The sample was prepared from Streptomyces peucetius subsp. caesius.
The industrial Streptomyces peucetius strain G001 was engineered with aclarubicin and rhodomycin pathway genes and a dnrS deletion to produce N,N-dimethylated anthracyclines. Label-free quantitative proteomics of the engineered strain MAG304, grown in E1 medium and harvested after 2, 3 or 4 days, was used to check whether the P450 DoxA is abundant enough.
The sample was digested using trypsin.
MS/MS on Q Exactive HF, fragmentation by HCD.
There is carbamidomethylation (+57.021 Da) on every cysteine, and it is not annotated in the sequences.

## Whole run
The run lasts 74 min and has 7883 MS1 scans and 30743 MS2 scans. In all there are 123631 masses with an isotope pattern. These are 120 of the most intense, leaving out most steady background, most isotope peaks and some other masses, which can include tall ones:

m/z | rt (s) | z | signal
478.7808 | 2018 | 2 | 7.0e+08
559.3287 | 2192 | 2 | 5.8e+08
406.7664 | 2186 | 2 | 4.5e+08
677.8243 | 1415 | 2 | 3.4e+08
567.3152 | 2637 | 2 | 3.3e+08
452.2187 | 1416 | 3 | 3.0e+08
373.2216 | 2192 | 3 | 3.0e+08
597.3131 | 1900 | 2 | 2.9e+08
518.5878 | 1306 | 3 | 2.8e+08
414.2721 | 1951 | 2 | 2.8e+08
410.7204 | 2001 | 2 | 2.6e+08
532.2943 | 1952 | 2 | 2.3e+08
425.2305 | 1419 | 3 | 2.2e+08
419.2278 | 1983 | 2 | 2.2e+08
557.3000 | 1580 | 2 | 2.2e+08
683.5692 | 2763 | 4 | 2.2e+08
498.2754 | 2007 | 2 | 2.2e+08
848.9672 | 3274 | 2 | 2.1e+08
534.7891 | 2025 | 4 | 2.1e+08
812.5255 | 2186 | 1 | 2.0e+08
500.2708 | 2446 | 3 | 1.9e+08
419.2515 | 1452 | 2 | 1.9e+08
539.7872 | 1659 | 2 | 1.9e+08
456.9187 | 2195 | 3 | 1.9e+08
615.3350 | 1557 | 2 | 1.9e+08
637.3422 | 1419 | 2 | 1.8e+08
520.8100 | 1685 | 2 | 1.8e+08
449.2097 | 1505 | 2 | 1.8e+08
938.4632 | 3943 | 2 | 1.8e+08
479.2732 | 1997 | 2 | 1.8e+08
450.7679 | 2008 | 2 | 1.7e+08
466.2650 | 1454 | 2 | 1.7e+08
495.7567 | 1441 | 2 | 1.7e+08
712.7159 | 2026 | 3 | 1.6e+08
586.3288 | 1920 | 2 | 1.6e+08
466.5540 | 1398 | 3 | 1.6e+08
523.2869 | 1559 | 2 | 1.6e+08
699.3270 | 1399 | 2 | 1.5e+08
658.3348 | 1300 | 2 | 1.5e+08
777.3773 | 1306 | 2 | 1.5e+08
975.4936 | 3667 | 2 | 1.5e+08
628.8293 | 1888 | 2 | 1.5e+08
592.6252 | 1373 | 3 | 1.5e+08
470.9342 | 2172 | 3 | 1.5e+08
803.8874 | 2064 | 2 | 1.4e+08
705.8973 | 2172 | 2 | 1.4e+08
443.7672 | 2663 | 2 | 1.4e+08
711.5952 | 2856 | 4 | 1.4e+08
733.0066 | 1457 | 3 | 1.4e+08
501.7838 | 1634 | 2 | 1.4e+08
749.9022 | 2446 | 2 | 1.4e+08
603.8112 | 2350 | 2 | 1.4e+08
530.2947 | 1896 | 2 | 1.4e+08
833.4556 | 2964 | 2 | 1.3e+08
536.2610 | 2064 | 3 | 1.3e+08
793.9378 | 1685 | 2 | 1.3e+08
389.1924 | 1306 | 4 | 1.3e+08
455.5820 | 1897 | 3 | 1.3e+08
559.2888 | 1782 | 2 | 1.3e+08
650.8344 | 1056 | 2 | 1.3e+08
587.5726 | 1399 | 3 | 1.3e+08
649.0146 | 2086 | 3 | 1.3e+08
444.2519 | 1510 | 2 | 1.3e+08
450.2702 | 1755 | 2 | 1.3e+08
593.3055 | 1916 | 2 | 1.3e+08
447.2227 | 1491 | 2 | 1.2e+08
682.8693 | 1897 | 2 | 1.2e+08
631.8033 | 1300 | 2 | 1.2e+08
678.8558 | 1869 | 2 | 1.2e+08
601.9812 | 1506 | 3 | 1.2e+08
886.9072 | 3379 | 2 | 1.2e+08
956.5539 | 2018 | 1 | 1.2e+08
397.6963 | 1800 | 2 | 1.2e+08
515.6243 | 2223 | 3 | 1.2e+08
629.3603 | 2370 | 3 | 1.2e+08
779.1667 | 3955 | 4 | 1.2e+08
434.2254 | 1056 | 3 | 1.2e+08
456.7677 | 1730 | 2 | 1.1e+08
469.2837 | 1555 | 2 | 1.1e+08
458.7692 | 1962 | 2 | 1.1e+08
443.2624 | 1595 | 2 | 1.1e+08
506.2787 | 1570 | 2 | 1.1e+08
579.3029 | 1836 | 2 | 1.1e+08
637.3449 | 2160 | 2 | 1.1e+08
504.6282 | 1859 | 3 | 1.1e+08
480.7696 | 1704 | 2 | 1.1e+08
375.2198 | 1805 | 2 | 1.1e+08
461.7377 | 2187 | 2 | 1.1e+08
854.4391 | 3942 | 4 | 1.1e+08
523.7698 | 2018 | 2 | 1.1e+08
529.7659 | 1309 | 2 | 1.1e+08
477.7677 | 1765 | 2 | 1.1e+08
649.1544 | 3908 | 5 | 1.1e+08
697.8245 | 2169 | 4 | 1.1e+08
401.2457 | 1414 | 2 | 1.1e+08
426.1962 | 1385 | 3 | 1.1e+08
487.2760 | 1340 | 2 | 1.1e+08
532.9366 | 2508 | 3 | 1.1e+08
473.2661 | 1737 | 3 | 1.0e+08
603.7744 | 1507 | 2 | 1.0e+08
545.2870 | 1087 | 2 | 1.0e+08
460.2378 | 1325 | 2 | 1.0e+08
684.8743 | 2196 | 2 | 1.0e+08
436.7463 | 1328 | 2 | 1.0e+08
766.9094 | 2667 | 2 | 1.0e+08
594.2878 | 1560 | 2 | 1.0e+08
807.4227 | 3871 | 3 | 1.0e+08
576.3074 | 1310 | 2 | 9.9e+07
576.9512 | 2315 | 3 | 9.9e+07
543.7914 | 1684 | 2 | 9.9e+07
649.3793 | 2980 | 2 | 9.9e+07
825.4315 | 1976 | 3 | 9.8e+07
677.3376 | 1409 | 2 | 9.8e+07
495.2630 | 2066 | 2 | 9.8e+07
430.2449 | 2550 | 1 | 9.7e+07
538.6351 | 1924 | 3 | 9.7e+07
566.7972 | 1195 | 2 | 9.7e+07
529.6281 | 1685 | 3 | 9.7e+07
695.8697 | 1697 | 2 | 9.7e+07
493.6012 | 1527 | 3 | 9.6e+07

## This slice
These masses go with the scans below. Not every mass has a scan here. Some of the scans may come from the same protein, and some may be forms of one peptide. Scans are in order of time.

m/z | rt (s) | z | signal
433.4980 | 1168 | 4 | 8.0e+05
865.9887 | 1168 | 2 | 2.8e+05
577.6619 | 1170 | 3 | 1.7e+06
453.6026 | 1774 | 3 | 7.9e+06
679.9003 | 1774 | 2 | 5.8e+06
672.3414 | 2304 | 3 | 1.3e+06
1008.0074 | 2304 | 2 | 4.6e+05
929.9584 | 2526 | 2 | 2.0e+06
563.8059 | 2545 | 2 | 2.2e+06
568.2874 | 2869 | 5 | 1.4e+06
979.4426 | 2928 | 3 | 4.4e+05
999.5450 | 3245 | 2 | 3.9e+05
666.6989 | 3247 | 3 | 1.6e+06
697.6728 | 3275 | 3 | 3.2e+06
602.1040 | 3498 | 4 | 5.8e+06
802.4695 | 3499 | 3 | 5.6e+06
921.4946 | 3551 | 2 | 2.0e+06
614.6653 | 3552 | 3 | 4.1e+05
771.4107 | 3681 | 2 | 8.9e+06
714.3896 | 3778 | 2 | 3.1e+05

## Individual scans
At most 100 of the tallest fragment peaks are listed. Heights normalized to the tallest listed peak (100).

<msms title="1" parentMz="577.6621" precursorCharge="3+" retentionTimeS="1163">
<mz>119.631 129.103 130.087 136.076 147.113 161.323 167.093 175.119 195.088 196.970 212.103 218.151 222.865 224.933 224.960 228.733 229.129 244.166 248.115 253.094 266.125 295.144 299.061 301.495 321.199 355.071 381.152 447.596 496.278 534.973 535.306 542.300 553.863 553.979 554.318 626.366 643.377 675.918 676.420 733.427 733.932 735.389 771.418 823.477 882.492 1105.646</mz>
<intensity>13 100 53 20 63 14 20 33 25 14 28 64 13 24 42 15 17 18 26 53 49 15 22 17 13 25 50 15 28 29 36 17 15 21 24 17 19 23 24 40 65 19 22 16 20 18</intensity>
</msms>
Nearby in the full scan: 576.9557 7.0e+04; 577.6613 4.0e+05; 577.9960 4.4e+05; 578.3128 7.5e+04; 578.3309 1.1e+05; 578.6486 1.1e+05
Assignments: {"y1-18": 129.103, "y13^2 iso1": 733.932, "y2": 218.151, "y1": 147.113, "y1-17": 130.087, "b4": 381.152, "b3": 266.125, "y13^2": 733.427, "y14^3 iso1": 535.306, "y14^3": 534.973, "b3-18": 248.115, "y15^3 iso1": 554.318, "y12^2 iso1": 676.420, "y12^2": 675.918, "y15^3": 553.979, "b7": 735.389, "y6": 643.377}
Best candidate: AGHDVVRPQKPNTIAK [90%]
Source protein: Threonine synthase (thrC, A0ABY6I7D7)

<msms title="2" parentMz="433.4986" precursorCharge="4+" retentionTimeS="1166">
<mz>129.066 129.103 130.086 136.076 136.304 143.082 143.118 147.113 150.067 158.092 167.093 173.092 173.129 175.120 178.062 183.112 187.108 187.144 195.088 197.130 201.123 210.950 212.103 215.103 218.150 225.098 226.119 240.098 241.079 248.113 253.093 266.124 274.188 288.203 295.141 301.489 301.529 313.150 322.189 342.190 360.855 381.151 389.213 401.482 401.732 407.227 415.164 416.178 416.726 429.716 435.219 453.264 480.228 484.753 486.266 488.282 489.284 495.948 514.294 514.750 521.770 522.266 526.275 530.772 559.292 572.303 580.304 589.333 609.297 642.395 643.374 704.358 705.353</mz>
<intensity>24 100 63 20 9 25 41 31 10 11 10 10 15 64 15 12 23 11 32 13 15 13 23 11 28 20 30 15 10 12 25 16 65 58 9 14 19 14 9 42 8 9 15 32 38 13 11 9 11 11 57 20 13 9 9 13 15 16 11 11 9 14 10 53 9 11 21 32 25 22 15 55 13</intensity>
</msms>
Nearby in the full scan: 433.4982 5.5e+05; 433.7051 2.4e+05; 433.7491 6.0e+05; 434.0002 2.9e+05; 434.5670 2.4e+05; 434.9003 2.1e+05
Same neutral mass as scan 1, in a different charge state and at about the same time. Shared peaks include that scan's b3, b4, y1, y2 and y6.
Assignments: {"y1-18": 129.103, "y1-17": 130.086, "y14^4 iso1": 401.732, "y14^4": 401.482, "y1": 147.113, "y2": 218.150, "b2": 129.066, "b3": 266.124, "y13^3": 489.284, "y2-17": 201.123, "y6": 643.374, "b5": 480.228, "b3-18": 248.113, "b8^2": 416.726, "b4": 381.151, "y6^2": 322.189}
Best candidate: AGHDVVRPQKPNTIAK [99%]
Source protein: Threonine synthase (thrC, A0ABY6I7D7)

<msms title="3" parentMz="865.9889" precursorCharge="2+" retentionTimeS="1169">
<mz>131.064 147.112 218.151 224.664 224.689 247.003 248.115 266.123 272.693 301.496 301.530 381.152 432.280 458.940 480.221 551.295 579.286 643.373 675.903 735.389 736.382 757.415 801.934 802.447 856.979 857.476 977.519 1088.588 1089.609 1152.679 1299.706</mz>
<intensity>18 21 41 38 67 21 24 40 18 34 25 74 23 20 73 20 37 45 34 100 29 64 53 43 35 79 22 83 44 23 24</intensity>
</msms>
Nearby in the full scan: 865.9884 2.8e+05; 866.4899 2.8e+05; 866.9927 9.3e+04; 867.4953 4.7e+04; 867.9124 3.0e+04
The same neutral mass as scan 1, in a different charge state and at about the same time. The peaks in common include scan 1's b3, b4, b7, y1, y2, y6 and y12^2.
Assignments: {"b7": 735.389, "b10": 1088.588, "precursor-17^2": 857.476, "b4": 381.152, "b5": 480.221, "b14^2": 757.415, "y6": 643.373, "y2": 218.151, "b3": 266.123, "b6": 579.286, "precursor-18^2": 856.979, "y12^2": 675.903, "b12": 1299.706, "b3-18": 248.115, "y10": 1152.679, "y4": 432.280, "y1": 147.112, "a6": 551.295}
Best candidate: AGHDVVRPQKPNTIAK [99%]
Source protein: Threonine synthase (thrC, A0ABY6I7D7)

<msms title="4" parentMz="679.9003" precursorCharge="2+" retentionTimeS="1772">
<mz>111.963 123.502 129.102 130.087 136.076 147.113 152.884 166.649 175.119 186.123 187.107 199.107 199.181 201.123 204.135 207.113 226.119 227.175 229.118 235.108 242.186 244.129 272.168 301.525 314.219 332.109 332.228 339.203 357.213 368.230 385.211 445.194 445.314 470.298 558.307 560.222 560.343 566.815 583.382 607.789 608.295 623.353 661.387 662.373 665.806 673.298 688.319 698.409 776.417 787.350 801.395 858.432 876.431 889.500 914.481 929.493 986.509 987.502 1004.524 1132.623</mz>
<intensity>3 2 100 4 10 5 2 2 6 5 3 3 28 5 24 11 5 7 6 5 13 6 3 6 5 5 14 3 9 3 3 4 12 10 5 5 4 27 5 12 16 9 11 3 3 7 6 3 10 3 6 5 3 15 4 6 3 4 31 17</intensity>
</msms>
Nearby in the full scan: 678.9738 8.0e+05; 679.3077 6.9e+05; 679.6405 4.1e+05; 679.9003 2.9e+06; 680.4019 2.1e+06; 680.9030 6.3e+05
Assignments: {"y1-18": 129.102, "y9": 1004.524, "a2": 199.181, "y10^2": 566.815, "y2": 204.135, "y10": 1132.623, "y8": 889.500, "y3": 332.228, "internal LK": 242.186, "y4": 445.314, "y6": 661.387, "b4": 470.298, "y7": 776.417, "y11^2": 623.353, "internal LKD": 357.213, "b2": 227.175, "internal KD": 244.129, "internal DL": 229.118, "internal DTD": 332.109, "y10-17^2": 558.307, "y2-18": 186.123, "y1": 147.113, "internal DL-28": 201.123, "b5": 583.382, "y3-18": 314.219, "y9-17": 987.502, "b8": 914.481, "internal DLDT": 445.194, "y1-17": 130.087, "y5": 560.343, "y9-18": 986.509, "y2-17": 187.107, "b6": 698.409}
Best candidate: ILKDLDTDIKGK [99%]
Source protein: Hypoxanthine phosphoribosyltransferase (hpt, A0ABY6IHT0)

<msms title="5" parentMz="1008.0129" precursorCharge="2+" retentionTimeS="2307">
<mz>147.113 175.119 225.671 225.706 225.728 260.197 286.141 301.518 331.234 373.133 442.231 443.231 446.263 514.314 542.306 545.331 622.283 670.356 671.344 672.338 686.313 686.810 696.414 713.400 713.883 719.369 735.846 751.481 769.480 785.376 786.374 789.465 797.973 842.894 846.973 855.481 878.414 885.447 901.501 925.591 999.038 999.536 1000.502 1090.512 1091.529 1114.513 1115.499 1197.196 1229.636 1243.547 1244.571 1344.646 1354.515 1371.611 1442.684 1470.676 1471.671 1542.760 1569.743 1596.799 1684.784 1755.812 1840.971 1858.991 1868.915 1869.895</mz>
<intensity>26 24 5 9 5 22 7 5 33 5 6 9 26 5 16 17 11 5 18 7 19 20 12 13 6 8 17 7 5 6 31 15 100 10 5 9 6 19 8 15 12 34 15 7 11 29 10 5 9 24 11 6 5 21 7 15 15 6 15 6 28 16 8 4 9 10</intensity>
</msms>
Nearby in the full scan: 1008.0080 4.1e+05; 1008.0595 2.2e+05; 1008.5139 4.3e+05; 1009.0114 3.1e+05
Assignments: {"y3": 331.234, "b8": 786.374, "b11": 1114.513, "b16": 1684.784, "y4": 446.263, "y1": 147.113, "b12": 1243.547, "y2": 260.197, "b13": 1371.611, "b13^2 iso1": 686.810, "b9": 885.447, "b13^2": 686.313, "b7": 671.344, "b14^2": 735.846, "y5": 545.331, "b6": 542.306, "b17": 1755.812, "b15": 1569.743, "b14 iso1": 1471.671, "b14": 1470.676, "b12^2": 622.283, "b16^2": 842.894, "b5": 443.231, "y11": 1229.636, "b18": 1868.915, "y8": 901.501, "a14": 1442.684, "internal VDA": 286.141, "b17^2": 878.414, "y12": 1344.646, "b15^2": 785.376, "internal QVVD": 442.231, "internal DEQ": 373.133}
Best candidate: RTGGAVEDVNDEQVVDAIK [99%]
Source protein: Threonine synthase (thrC, A0ABY6I7D7)

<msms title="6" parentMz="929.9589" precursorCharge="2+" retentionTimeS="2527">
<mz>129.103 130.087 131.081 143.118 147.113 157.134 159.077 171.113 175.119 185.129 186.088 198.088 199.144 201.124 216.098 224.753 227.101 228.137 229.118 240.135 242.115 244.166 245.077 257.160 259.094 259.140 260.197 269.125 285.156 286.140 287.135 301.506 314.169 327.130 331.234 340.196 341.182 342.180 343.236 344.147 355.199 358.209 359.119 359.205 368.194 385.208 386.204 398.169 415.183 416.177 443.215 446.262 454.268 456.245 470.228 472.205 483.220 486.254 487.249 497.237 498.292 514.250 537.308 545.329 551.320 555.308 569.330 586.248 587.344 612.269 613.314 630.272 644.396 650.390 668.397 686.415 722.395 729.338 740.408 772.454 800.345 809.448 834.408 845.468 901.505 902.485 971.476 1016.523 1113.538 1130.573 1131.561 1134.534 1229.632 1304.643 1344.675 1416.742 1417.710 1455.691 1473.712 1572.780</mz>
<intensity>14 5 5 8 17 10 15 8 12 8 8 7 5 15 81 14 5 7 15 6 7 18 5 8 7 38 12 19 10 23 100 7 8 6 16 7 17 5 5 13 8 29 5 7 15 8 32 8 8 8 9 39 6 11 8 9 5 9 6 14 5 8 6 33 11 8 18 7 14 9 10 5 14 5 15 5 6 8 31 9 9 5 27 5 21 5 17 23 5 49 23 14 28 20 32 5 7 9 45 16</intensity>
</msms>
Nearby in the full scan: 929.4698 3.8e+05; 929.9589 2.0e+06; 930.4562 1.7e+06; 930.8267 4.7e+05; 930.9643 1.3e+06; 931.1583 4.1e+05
Compared with scan 5, the neutral mass is about 156.11 Da lighter. Recurring here: that scan's y1, y2, y3, y4, y5, y8, y11 and y12. Shifted by that mass: that scan's b6 to 386.204 (b5 here), b8 to 630.272 (b7 here), b9 to 729.338 (b8 here).
Assignments: {"b4": 287.135, "b3": 216.098, "y10": 1130.573, "y13": 1473.712, "y4": 446.262, "a4": 259.140, "y5": 545.329, "b5": 386.204, "y12": 1344.675, "a5": 358.209, "y11": 1229.632, "internal VDA": 286.140, "y9": 1016.523, "y8": 901.505, "b4-18": 269.125, "y1": 147.113, "y3": 331.234, "y14": 1572.780, "internal VE": 229.118, "b2": 159.077, "b5-18": 368.194, "internal VE-28": 201.124, "y6": 644.396, "y1-18": 129.103, "b6-18": 497.237, "internal VED": 344.147, "y2": 260.197, "internal EQVV": 456.245, "internal GGAV": 285.156, "b7-18": 612.269, "y13-18": 1455.691, "y7": 772.454, "internal DEQV": 472.205, "internal VVDA": 385.208, "internal AVED": 415.183, "internal AV": 171.113, "internal GGA": 186.088, "internal AV-28": 143.118, "b8": 729.338, "internal QV": 228.137, "b3-18": 198.088, "internal ED": 245.077, "a2": 131.081, "b7": 630.272, "y10-17": 1113.538, "internal NDE": 359.119, "internal VV": 199.144, "y1-17": 130.087}
Best candidate: TGGAVEDVNDEQVVDAIK [99%]
Source protein: Threonine synthase (thrC, A0ABY6I7D7)
Likely interfering peptide: AIEEIGLYHPTYNPSR (2+, m/z 930.47): y1 175.119, b2 185.129, b3 314.169, y3 359.205, b4 443.215, y7 834.408, y8 971.476, y9 1134.534, y11 1304.643

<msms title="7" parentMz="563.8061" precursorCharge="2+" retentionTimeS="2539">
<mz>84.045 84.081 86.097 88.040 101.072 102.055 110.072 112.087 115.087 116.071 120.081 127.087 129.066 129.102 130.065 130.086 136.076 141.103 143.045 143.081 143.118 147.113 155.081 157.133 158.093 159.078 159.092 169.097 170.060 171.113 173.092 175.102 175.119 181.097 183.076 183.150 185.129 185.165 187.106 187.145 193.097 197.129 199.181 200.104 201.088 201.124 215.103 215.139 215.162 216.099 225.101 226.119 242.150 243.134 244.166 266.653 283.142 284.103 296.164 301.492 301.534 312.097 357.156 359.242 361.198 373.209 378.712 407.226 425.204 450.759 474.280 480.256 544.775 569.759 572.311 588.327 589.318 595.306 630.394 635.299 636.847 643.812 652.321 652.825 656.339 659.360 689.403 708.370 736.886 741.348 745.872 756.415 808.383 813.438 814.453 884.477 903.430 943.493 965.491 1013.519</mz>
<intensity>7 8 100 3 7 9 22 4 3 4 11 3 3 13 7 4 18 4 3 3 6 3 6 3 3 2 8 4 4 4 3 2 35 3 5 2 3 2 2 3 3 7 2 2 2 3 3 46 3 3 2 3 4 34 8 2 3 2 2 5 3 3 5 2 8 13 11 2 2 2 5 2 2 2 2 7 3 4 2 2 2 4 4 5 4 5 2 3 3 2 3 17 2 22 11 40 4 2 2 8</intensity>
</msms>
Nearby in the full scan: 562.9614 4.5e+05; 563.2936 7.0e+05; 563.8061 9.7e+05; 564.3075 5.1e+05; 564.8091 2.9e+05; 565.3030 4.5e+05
Assignments: {"immonium L/I": 86.097, "a2": 215.139, "y8": 884.477, "y1": 175.119, "b2": 243.134, "y7": 813.438, "y6": 756.415, "y6^2": 378.712, "immonium E": 102.055, "y2": 361.198, "y9": 1013.519, "immonium W": 159.092, "immonium E-18": 84.045, "y4": 588.327, "internal AG-28": 101.072, "internal GP": 155.081, "y5": 659.360, "internal EA-18": 183.076, "y3": 474.280, "immonium R-17": 112.087, "internal PA": 169.097, "internal PA-28": 141.103, "y1-17": 158.093, "internal EA-28": 173.092, "internal AGP": 226.119, "internal AG": 129.066, "internal GP-28": 127.087, "internal PAN": 283.142, "y7^2": 407.226, "internal EA": 201.088, "b3-18": 296.164}
Best candidate: IEAGPANIWR [99%]
Source protein: Threonine synthase (thrC, A0ABY6I7D7)

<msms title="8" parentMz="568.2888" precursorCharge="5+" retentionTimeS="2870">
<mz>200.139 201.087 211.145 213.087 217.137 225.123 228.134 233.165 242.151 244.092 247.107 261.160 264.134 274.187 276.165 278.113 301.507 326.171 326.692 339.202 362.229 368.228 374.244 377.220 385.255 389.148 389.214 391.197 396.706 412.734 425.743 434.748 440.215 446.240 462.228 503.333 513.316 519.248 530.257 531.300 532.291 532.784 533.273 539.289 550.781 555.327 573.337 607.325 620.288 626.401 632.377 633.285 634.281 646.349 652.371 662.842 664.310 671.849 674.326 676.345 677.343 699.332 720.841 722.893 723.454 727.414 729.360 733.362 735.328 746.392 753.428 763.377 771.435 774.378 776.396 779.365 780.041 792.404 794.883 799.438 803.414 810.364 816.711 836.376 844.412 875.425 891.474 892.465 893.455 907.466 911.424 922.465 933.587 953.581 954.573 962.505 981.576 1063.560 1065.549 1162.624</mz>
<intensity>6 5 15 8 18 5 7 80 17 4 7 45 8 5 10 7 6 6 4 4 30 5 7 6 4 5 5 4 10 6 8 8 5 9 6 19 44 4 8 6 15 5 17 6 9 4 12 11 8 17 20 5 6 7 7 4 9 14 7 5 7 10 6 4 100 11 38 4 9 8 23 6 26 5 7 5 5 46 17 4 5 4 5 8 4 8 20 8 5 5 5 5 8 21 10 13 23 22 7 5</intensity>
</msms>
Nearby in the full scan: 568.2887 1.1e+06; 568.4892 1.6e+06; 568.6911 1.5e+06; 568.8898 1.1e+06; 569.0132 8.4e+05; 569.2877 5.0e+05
Assignments: {"a2": 233.165, "y6": 792.404, "b2": 261.160, "y9": 1063.560, "y5": 632.377, "y7": 891.474, "y4": 503.333, "y9^2": 532.291, "y8": 962.505, "y6^2": 396.706, "y7^2": 446.240, "b3": 374.244, "y3-17^2": 200.139, "y13^2": 803.414, "y10": 1162.624, "y20^3": 779.365, "internal VCE": 389.148}
Best candidate: LFIQYNSDGGHKEWVTAVCESIRK [90%]

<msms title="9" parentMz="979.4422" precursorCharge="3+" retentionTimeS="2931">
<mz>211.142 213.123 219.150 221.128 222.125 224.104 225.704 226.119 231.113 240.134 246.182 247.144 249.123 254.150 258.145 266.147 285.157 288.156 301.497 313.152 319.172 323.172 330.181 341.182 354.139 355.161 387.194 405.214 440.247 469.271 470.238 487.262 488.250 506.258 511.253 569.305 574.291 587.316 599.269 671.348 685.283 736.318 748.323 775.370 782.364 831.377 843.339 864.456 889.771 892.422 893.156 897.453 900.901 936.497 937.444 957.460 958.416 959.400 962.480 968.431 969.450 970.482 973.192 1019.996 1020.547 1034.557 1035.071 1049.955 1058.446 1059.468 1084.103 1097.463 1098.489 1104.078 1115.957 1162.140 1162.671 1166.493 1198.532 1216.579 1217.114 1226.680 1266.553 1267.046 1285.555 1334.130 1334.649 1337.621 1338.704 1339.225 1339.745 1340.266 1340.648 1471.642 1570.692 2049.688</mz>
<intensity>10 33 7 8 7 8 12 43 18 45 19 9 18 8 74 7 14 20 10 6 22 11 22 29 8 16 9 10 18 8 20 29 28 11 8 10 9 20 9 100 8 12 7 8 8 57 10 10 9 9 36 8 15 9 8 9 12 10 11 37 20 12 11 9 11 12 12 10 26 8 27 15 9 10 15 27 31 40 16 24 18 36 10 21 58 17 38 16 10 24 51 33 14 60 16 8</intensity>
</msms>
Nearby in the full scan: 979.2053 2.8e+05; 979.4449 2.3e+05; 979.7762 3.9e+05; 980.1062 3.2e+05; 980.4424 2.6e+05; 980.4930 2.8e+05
Assignments: {"y7": 671.348, "b3": 258.145, "y13": 1471.642, "y12": 1285.555, "y8": 831.377, "b3-18": 240.134, "internal PAG": 226.119, "y21^2": 1166.493, "y9": 968.431, "y5": 487.262, "b5-18": 488.250, "y19^2": 1058.446, "y3": 319.172, "y23^2 iso1": 1267.046, "y5-17": 470.238, "b6-18": 587.316, "internal FT": 249.123, "internal FT-18": 231.113, "y11": 1198.532, "y14": 1570.692, "y20^2": 1115.957, "y10": 1097.463, "y16^2": 900.901, "y17^2": 958.416, "y13^2": 736.318, "b5": 506.258, "y19-17^2": 1049.955, "y23^2": 1266.553, "b4": 405.214, "y6": 574.291, "internal VF": 247.144, "internal FT-28": 221.128, "internal VF-28": 219.150, "internal SPAG": 313.152}
Best candidate: SAVFTVTDAEDETVWSTEHCPSPAGSR [99%]

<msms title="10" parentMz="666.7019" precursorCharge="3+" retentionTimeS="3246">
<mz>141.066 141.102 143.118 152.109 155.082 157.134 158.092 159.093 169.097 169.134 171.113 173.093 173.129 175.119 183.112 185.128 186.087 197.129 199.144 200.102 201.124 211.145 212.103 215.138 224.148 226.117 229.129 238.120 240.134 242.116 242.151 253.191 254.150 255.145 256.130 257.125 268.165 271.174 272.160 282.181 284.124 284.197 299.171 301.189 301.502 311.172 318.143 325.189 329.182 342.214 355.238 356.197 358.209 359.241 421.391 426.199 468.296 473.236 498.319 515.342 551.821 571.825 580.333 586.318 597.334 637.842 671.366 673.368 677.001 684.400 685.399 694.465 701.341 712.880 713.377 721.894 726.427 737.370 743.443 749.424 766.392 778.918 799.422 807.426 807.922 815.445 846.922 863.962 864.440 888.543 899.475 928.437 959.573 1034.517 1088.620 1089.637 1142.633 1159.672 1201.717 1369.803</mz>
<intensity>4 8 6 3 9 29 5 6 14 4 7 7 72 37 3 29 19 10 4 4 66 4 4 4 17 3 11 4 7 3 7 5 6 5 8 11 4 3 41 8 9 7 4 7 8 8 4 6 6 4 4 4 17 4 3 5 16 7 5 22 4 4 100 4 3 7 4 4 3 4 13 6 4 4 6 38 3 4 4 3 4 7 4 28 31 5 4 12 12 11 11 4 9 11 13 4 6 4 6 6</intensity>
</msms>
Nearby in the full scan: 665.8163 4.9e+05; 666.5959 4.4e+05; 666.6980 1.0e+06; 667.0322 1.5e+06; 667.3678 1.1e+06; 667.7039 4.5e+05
Assignments: {"y10^2": 580.333, "a2": 173.129, "b2": 201.124, "b3": 272.160, "y13^2": 721.894, "y1": 175.119, "y15^2 iso1": 807.922, "internal LA": 185.128, "internal LA-28": 157.134, "y15^2": 807.426, "y4": 515.342, "internal PA": 169.097, "y16^2": 863.962, "y17^2": 899.475, "internal PAD": 284.124, "internal GP": 155.082, "internal PA-28": 141.102, "internal AIG": 242.151, "y11^2": 637.842, "y14^2": 778.918, "internal IG": 171.113, "b3-18": 254.150, "y13-17^2": 713.377, "internal IG-28": 143.118, "y10-17": 1142.633, "y4-17": 498.319, "y1-17": 158.092, "y10": 1159.672, "internal GPY": 318.143, "y10-17^2": 571.825, "y12^2": 673.368, "y9^2": 551.821, "y6": 743.443, "y13-18^2": 712.880, "internal NP": 212.103, "y6-17": 726.427, "b2-18": 183.112}
Best candidate: SLAIGNPADGPYVLDIARR [99%]
Source protein: Threonine synthase (thrC, A0ABY6I7D7)

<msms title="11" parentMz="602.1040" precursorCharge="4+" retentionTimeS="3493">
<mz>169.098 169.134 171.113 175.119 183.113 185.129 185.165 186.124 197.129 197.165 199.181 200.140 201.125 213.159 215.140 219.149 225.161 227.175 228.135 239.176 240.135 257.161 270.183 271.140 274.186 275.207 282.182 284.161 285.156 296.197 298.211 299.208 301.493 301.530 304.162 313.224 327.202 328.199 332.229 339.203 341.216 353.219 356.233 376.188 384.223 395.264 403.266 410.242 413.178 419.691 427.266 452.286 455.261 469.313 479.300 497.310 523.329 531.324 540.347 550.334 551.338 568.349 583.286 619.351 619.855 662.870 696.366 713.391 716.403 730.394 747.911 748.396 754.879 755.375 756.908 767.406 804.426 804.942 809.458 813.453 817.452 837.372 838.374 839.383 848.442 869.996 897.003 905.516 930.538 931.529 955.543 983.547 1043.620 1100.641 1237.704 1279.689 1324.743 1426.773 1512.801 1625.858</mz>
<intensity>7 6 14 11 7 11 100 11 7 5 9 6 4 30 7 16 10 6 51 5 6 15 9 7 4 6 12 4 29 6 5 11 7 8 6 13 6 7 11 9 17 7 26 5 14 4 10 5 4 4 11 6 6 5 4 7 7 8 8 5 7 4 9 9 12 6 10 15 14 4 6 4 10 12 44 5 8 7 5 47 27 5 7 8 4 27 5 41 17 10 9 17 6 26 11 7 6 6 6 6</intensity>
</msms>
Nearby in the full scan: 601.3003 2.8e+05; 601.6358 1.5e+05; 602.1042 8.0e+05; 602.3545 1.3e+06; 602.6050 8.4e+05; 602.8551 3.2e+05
Assignments: {"a2": 185.165, "internal LGG": 228.135, "y16^2": 813.453, "y15^2": 756.908, "y18^2": 905.516, "b2": 213.159, "internal GGLG": 285.156, "y17^2": 869.996, "y8": 817.452, "y11": 1100.641, "y9": 930.538, "internal LGGL": 341.216, "y20^2": 983.547, "y14^2": 713.391, "internal AGK": 257.161, "y7": 716.403, "internal LG": 171.113, "y12^2 iso1": 619.855, "internal GK": 186.124, "a4": 299.208, "y3": 332.229, "internal AI": 185.129, "y12": 1237.704, "y4": 403.266, "b3": 270.183, "y12^2": 619.351, "internal II-28": 199.181, "y5": 531.324, "b6": 497.310, "internal IS-18": 183.113, "y16-17^2": 804.942, "internal LT-18": 197.129, "internal LT": 215.140, "y13": 1324.743, "y13^2": 662.870, "b4": 327.202, "y15": 1512.801, "y10": 1043.620, "y15-18^2": 747.911, "y2": 275.207, "internal II": 227.175, "internal AII": 298.211, "y18-17^2": 897.003, "a6": 469.313, "internal IS": 201.125, "y15-17^2": 748.396, "b6-18": 479.300, "internal STSH": 413.178}
Best candidate: VLGGLGVAIISTSHGLLTGQQAGKK [99%]

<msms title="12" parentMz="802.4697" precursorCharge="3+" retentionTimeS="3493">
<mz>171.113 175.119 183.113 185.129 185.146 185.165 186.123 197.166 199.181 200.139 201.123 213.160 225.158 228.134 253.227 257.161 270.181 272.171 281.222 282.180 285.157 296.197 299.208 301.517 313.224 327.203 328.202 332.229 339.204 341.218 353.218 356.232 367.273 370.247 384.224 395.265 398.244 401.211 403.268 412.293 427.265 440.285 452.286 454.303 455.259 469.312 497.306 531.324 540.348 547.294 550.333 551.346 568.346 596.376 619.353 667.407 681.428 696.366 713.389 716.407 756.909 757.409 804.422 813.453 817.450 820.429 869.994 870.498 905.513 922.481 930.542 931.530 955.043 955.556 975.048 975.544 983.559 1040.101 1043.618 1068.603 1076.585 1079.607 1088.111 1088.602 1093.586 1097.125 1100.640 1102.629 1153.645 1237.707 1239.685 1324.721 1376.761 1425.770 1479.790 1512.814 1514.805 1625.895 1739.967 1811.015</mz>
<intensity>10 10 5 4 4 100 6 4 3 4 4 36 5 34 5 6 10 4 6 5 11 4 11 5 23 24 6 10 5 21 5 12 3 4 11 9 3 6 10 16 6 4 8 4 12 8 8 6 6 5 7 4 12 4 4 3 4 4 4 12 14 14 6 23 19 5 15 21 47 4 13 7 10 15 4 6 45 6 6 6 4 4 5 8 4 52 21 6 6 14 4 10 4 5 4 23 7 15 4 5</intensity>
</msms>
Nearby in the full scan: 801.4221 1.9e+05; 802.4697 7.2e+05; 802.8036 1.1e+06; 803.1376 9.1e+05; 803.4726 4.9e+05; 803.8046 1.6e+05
Same neutral mass as scan 11, at another charge and at about the same time. Shared peaks include that scan's y13, y14^2, y15, y15^2, y16^2, y17^2, y18^2 and y20^2.
Assignments: {"a2": 185.165, "y23^2": 1097.125, "y18^2": 905.513, "y20^2": 983.559, "b2": 213.160, "internal LGG": 228.134, "b4": 327.203, "y15": 1512.814, "y16^2": 813.453, "y11": 1100.640, "y17^2 iso1": 870.498, "internal LGGL": 341.218, "y8": 817.450, "a5": 412.293, "y16": 1625.895, "y17^2": 869.994, "y12": 1237.707, "y15^2 iso1": 757.409, "y15^2": 756.909, "y9": 930.542, "y7": 716.407, "internal GGLG": 285.157, "a4": 299.208, "y19^2": 955.043, "y4": 403.268, "y13": 1324.721, "y3": 332.229, "b3": 270.181, "internal LG": 171.113, "b6": 497.306, "y23-17^2": 1088.602, "a6": 469.312, "y20-17^2 iso1": 975.544, "y22^2": 1068.603, "y21^2": 1040.101, "y10": 1043.618, "internal AGK": 257.161, "internal GK": 186.123, "y5": 531.324, "y24^2": 1153.645, "y14": 1425.770, "internal IS-18": 183.113, "y23-18^2": 1088.111, "y12^2": 619.353, "b5": 440.285, "y14^2": 713.389, "y20-17^2": 975.048, "internal IS": 201.123, "b7": 596.376, "internal AI": 185.129, "b8": 667.407}
Best candidate: VLGGLGVAIISTSHGLLTGQQAGKK [99%]

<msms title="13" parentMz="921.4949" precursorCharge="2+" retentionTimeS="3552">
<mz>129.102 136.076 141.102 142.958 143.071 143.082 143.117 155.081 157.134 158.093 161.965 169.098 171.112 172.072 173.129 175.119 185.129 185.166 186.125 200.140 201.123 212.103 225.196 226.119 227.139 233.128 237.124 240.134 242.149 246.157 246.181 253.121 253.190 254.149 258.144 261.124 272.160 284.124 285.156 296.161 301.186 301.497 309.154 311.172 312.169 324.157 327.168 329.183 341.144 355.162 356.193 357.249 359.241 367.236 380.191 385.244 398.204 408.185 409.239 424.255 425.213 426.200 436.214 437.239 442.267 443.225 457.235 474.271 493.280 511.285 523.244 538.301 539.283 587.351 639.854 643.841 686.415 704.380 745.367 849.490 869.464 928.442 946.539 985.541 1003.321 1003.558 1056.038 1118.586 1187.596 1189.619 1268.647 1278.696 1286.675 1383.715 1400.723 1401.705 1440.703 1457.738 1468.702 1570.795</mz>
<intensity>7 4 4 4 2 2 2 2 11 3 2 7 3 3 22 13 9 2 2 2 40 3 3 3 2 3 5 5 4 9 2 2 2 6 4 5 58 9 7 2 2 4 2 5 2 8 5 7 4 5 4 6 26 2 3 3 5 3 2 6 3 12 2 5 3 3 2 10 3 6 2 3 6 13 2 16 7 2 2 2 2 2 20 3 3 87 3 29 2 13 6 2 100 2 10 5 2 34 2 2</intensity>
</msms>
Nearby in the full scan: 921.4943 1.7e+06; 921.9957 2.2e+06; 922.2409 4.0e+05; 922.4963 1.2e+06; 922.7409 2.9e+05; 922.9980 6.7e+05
Relative to scan 10, this peptide measures about 156.11 Da lighter. Recurring here: scan 10's b2, b3 and y1. Moved by the same mass, divided by the ion's charge: scan 10's y4 to 359.241 (y3 here), y10 to 1003.558 (y9 here), y13^2 to 643.841 (y12^2 here).
Assignments: {"y12": 1286.675, "y9": 1003.558, "b3": 272.160, "b2": 201.123, "y14": 1457.738, "y10": 1118.586, "y3": 359.241, "a2": 173.129, "y8": 946.539, "y12^2": 643.841, "y5": 587.351, "y11": 1189.619, "y1": 175.119, "internal LA-28": 157.134, "y13": 1400.723, "y4": 474.271, "internal LA": 185.129, "internal PAD": 284.124, "y2": 246.157, "internal IGN": 285.156, "internal PA": 169.098, "y6": 686.415, "b3-18": 254.149, "a4": 357.249, "b6-17": 539.283, "b5-18": 424.255, "internal PY": 261.124, "internal PA-28": 141.102, "internal AIGN": 356.193, "immonium Y": 136.076, "internal PADG": 341.144, "internal AIG": 242.149, "b5": 442.267, "internal PY-28": 233.128, "internal IG": 171.112, "y9-18": 985.541, "y1-17": 158.093, "b6-18": 538.301, "y9-18^2": 493.280, "b4": 385.244, "internal NP": 212.103, "internal GN": 172.072, "y7": 849.490, "b4-18": 367.236, "y14-17": 1440.703, "internal GP": 155.081, "internal IG-28": 143.117, "y17-17^2": 869.464}
Best candidate: SLAIGNPADGPYVLDIAR [99%]
Source protein: Threonine synthase (thrC, A0ABY6I7D7)

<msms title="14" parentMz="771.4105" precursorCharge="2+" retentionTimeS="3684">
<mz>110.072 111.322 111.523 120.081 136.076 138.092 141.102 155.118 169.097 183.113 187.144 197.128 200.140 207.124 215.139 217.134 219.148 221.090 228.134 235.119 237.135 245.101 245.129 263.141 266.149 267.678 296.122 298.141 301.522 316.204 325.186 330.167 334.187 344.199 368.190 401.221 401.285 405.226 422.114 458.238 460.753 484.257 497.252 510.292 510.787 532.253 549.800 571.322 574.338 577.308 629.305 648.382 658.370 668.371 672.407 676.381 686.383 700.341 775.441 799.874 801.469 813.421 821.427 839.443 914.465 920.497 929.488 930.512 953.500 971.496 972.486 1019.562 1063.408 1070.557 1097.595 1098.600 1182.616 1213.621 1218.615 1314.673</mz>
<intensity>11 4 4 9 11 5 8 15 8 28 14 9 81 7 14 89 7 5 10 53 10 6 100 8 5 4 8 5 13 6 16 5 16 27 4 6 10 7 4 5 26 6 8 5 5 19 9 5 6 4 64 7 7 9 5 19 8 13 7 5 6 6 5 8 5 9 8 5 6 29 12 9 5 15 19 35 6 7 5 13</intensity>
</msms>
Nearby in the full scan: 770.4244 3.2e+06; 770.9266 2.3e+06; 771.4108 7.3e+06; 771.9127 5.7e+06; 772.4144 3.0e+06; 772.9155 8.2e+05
Assignments: {"a2": 200.140, "y6": 629.305, "y10": 971.496, "y5": 532.253, "internal PHV": 334.187, "b3": 325.186, "y11": 1070.557, "y13": 1314.673, "y7": 700.341, "immonium Y": 136.076, "immonium H": 110.072, "b2": 228.134, "immonium F": 120.081, "y3": 296.122, "internal PHVY": 497.252, "internal APHV": 405.226, "y8": 813.421, "y9": 914.465, "b5": 571.322}
Best candidate: NLPFVGTLAPHVYGG [99%]
Source protein: Hypoxanthine phosphoribosyltransferase (hpt, A0ABY6IHT0)

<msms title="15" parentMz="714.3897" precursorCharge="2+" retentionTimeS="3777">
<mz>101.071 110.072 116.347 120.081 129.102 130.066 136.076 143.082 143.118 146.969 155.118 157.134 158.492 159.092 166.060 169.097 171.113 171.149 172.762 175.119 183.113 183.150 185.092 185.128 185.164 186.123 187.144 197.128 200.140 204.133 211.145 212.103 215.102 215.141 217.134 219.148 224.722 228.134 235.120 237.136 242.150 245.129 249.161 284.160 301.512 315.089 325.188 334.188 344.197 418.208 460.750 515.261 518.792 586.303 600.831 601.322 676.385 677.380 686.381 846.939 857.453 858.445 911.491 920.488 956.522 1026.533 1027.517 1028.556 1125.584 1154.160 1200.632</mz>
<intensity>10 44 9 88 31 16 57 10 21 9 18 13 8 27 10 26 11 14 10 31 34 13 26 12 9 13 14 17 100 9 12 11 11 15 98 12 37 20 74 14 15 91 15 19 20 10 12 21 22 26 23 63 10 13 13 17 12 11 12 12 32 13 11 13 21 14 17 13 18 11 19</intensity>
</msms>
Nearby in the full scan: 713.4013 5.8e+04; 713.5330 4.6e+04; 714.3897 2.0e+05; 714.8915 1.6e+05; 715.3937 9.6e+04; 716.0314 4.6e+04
Relative to scan 14, the neutral mass is about 114.04 Da lighter. Shared peaks include that scan's b2 and b3. Moved by the same mass: that scan's y5 to 418.208 (y3 here), y6 to 515.261 (y4 here), y7 to 586.303 (y5 here), y10 to 857.453 (y8 here), y11 to 956.522 (y9 here).
Assignments: {"a2": 200.140, "immonium F": 120.081, "y4": 515.261, "immonium Y": 136.076, "immonium H": 110.072, "y8": 857.453, "y3": 418.208, "internal PFV": 344.197, "y9": 956.522, "internal PHV": 334.188, "b2": 228.134, "y11": 1200.632, "y5": 586.303, "y11^2": 600.831, "b3": 325.188}
Best candidate: NLPFVGTLAPHVY [99%]
Source protein: Hypoxanthine phosphoribosyltransferase (hpt, A0ABY6IHT0)

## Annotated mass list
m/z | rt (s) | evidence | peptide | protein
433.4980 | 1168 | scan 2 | AGHDVVRPQKPNTIAK | thrC
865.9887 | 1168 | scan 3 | AGHDVVRPQKPNTIAK | thrC
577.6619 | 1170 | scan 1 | AGHDVVRPQKPNTIAK | thrC
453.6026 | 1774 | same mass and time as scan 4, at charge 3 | ILKDLDTDIKGK | hpt
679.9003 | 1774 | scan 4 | ILKDLDTDIKGK | hpt
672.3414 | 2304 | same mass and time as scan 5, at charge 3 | RTGGAVEDVNDEQVVDAIK | thrC
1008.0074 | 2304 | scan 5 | RTGGAVEDVNDEQVVDAIK | thrC
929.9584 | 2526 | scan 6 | TGGAVEDVNDEQVVDAIK | thrC
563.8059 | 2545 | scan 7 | IEAGPANIWR | thrC
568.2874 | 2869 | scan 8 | LFIQYNSDGGHKEWVTAVCESIRK | -
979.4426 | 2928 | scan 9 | SAVFTVTDAEDETVWSTEHCPSPAGSR | -
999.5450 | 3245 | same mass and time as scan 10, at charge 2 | SLAIGNPADGPYVLDIARR | thrC
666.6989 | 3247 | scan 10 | SLAIGNPADGPYVLDIARR | thrC
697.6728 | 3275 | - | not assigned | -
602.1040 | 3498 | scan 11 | VLGGLGVAIISTSHGLLTGQQAGKK | -
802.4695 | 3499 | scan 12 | VLGGLGVAIISTSHGLLTGQQAGKK | -
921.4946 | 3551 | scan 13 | SLAIGNPADGPYVLDIAR | thrC
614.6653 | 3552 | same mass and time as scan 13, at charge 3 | SLAIGNPADGPYVLDIAR | thrC
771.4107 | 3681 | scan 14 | NLPFVGTLAPHVYGG | hpt
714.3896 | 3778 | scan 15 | NLPFVGTLAPHVY | hpt

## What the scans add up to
- Scans 1, 2, 3, 5, 6, 7, 10 and 13: 6 peptides of Threonine synthase (thrC, A0ABY6I7D7). These scans cover residues 74-83 and 312-364 of its 439 residues.
- Scans 4, 14 and 15: 3 peptides of Hypoxanthine phosphoribosyltransferase (hpt, A0ABY6IHT0). These scans cover residues 81-92 and 165-179 of its 179 residues.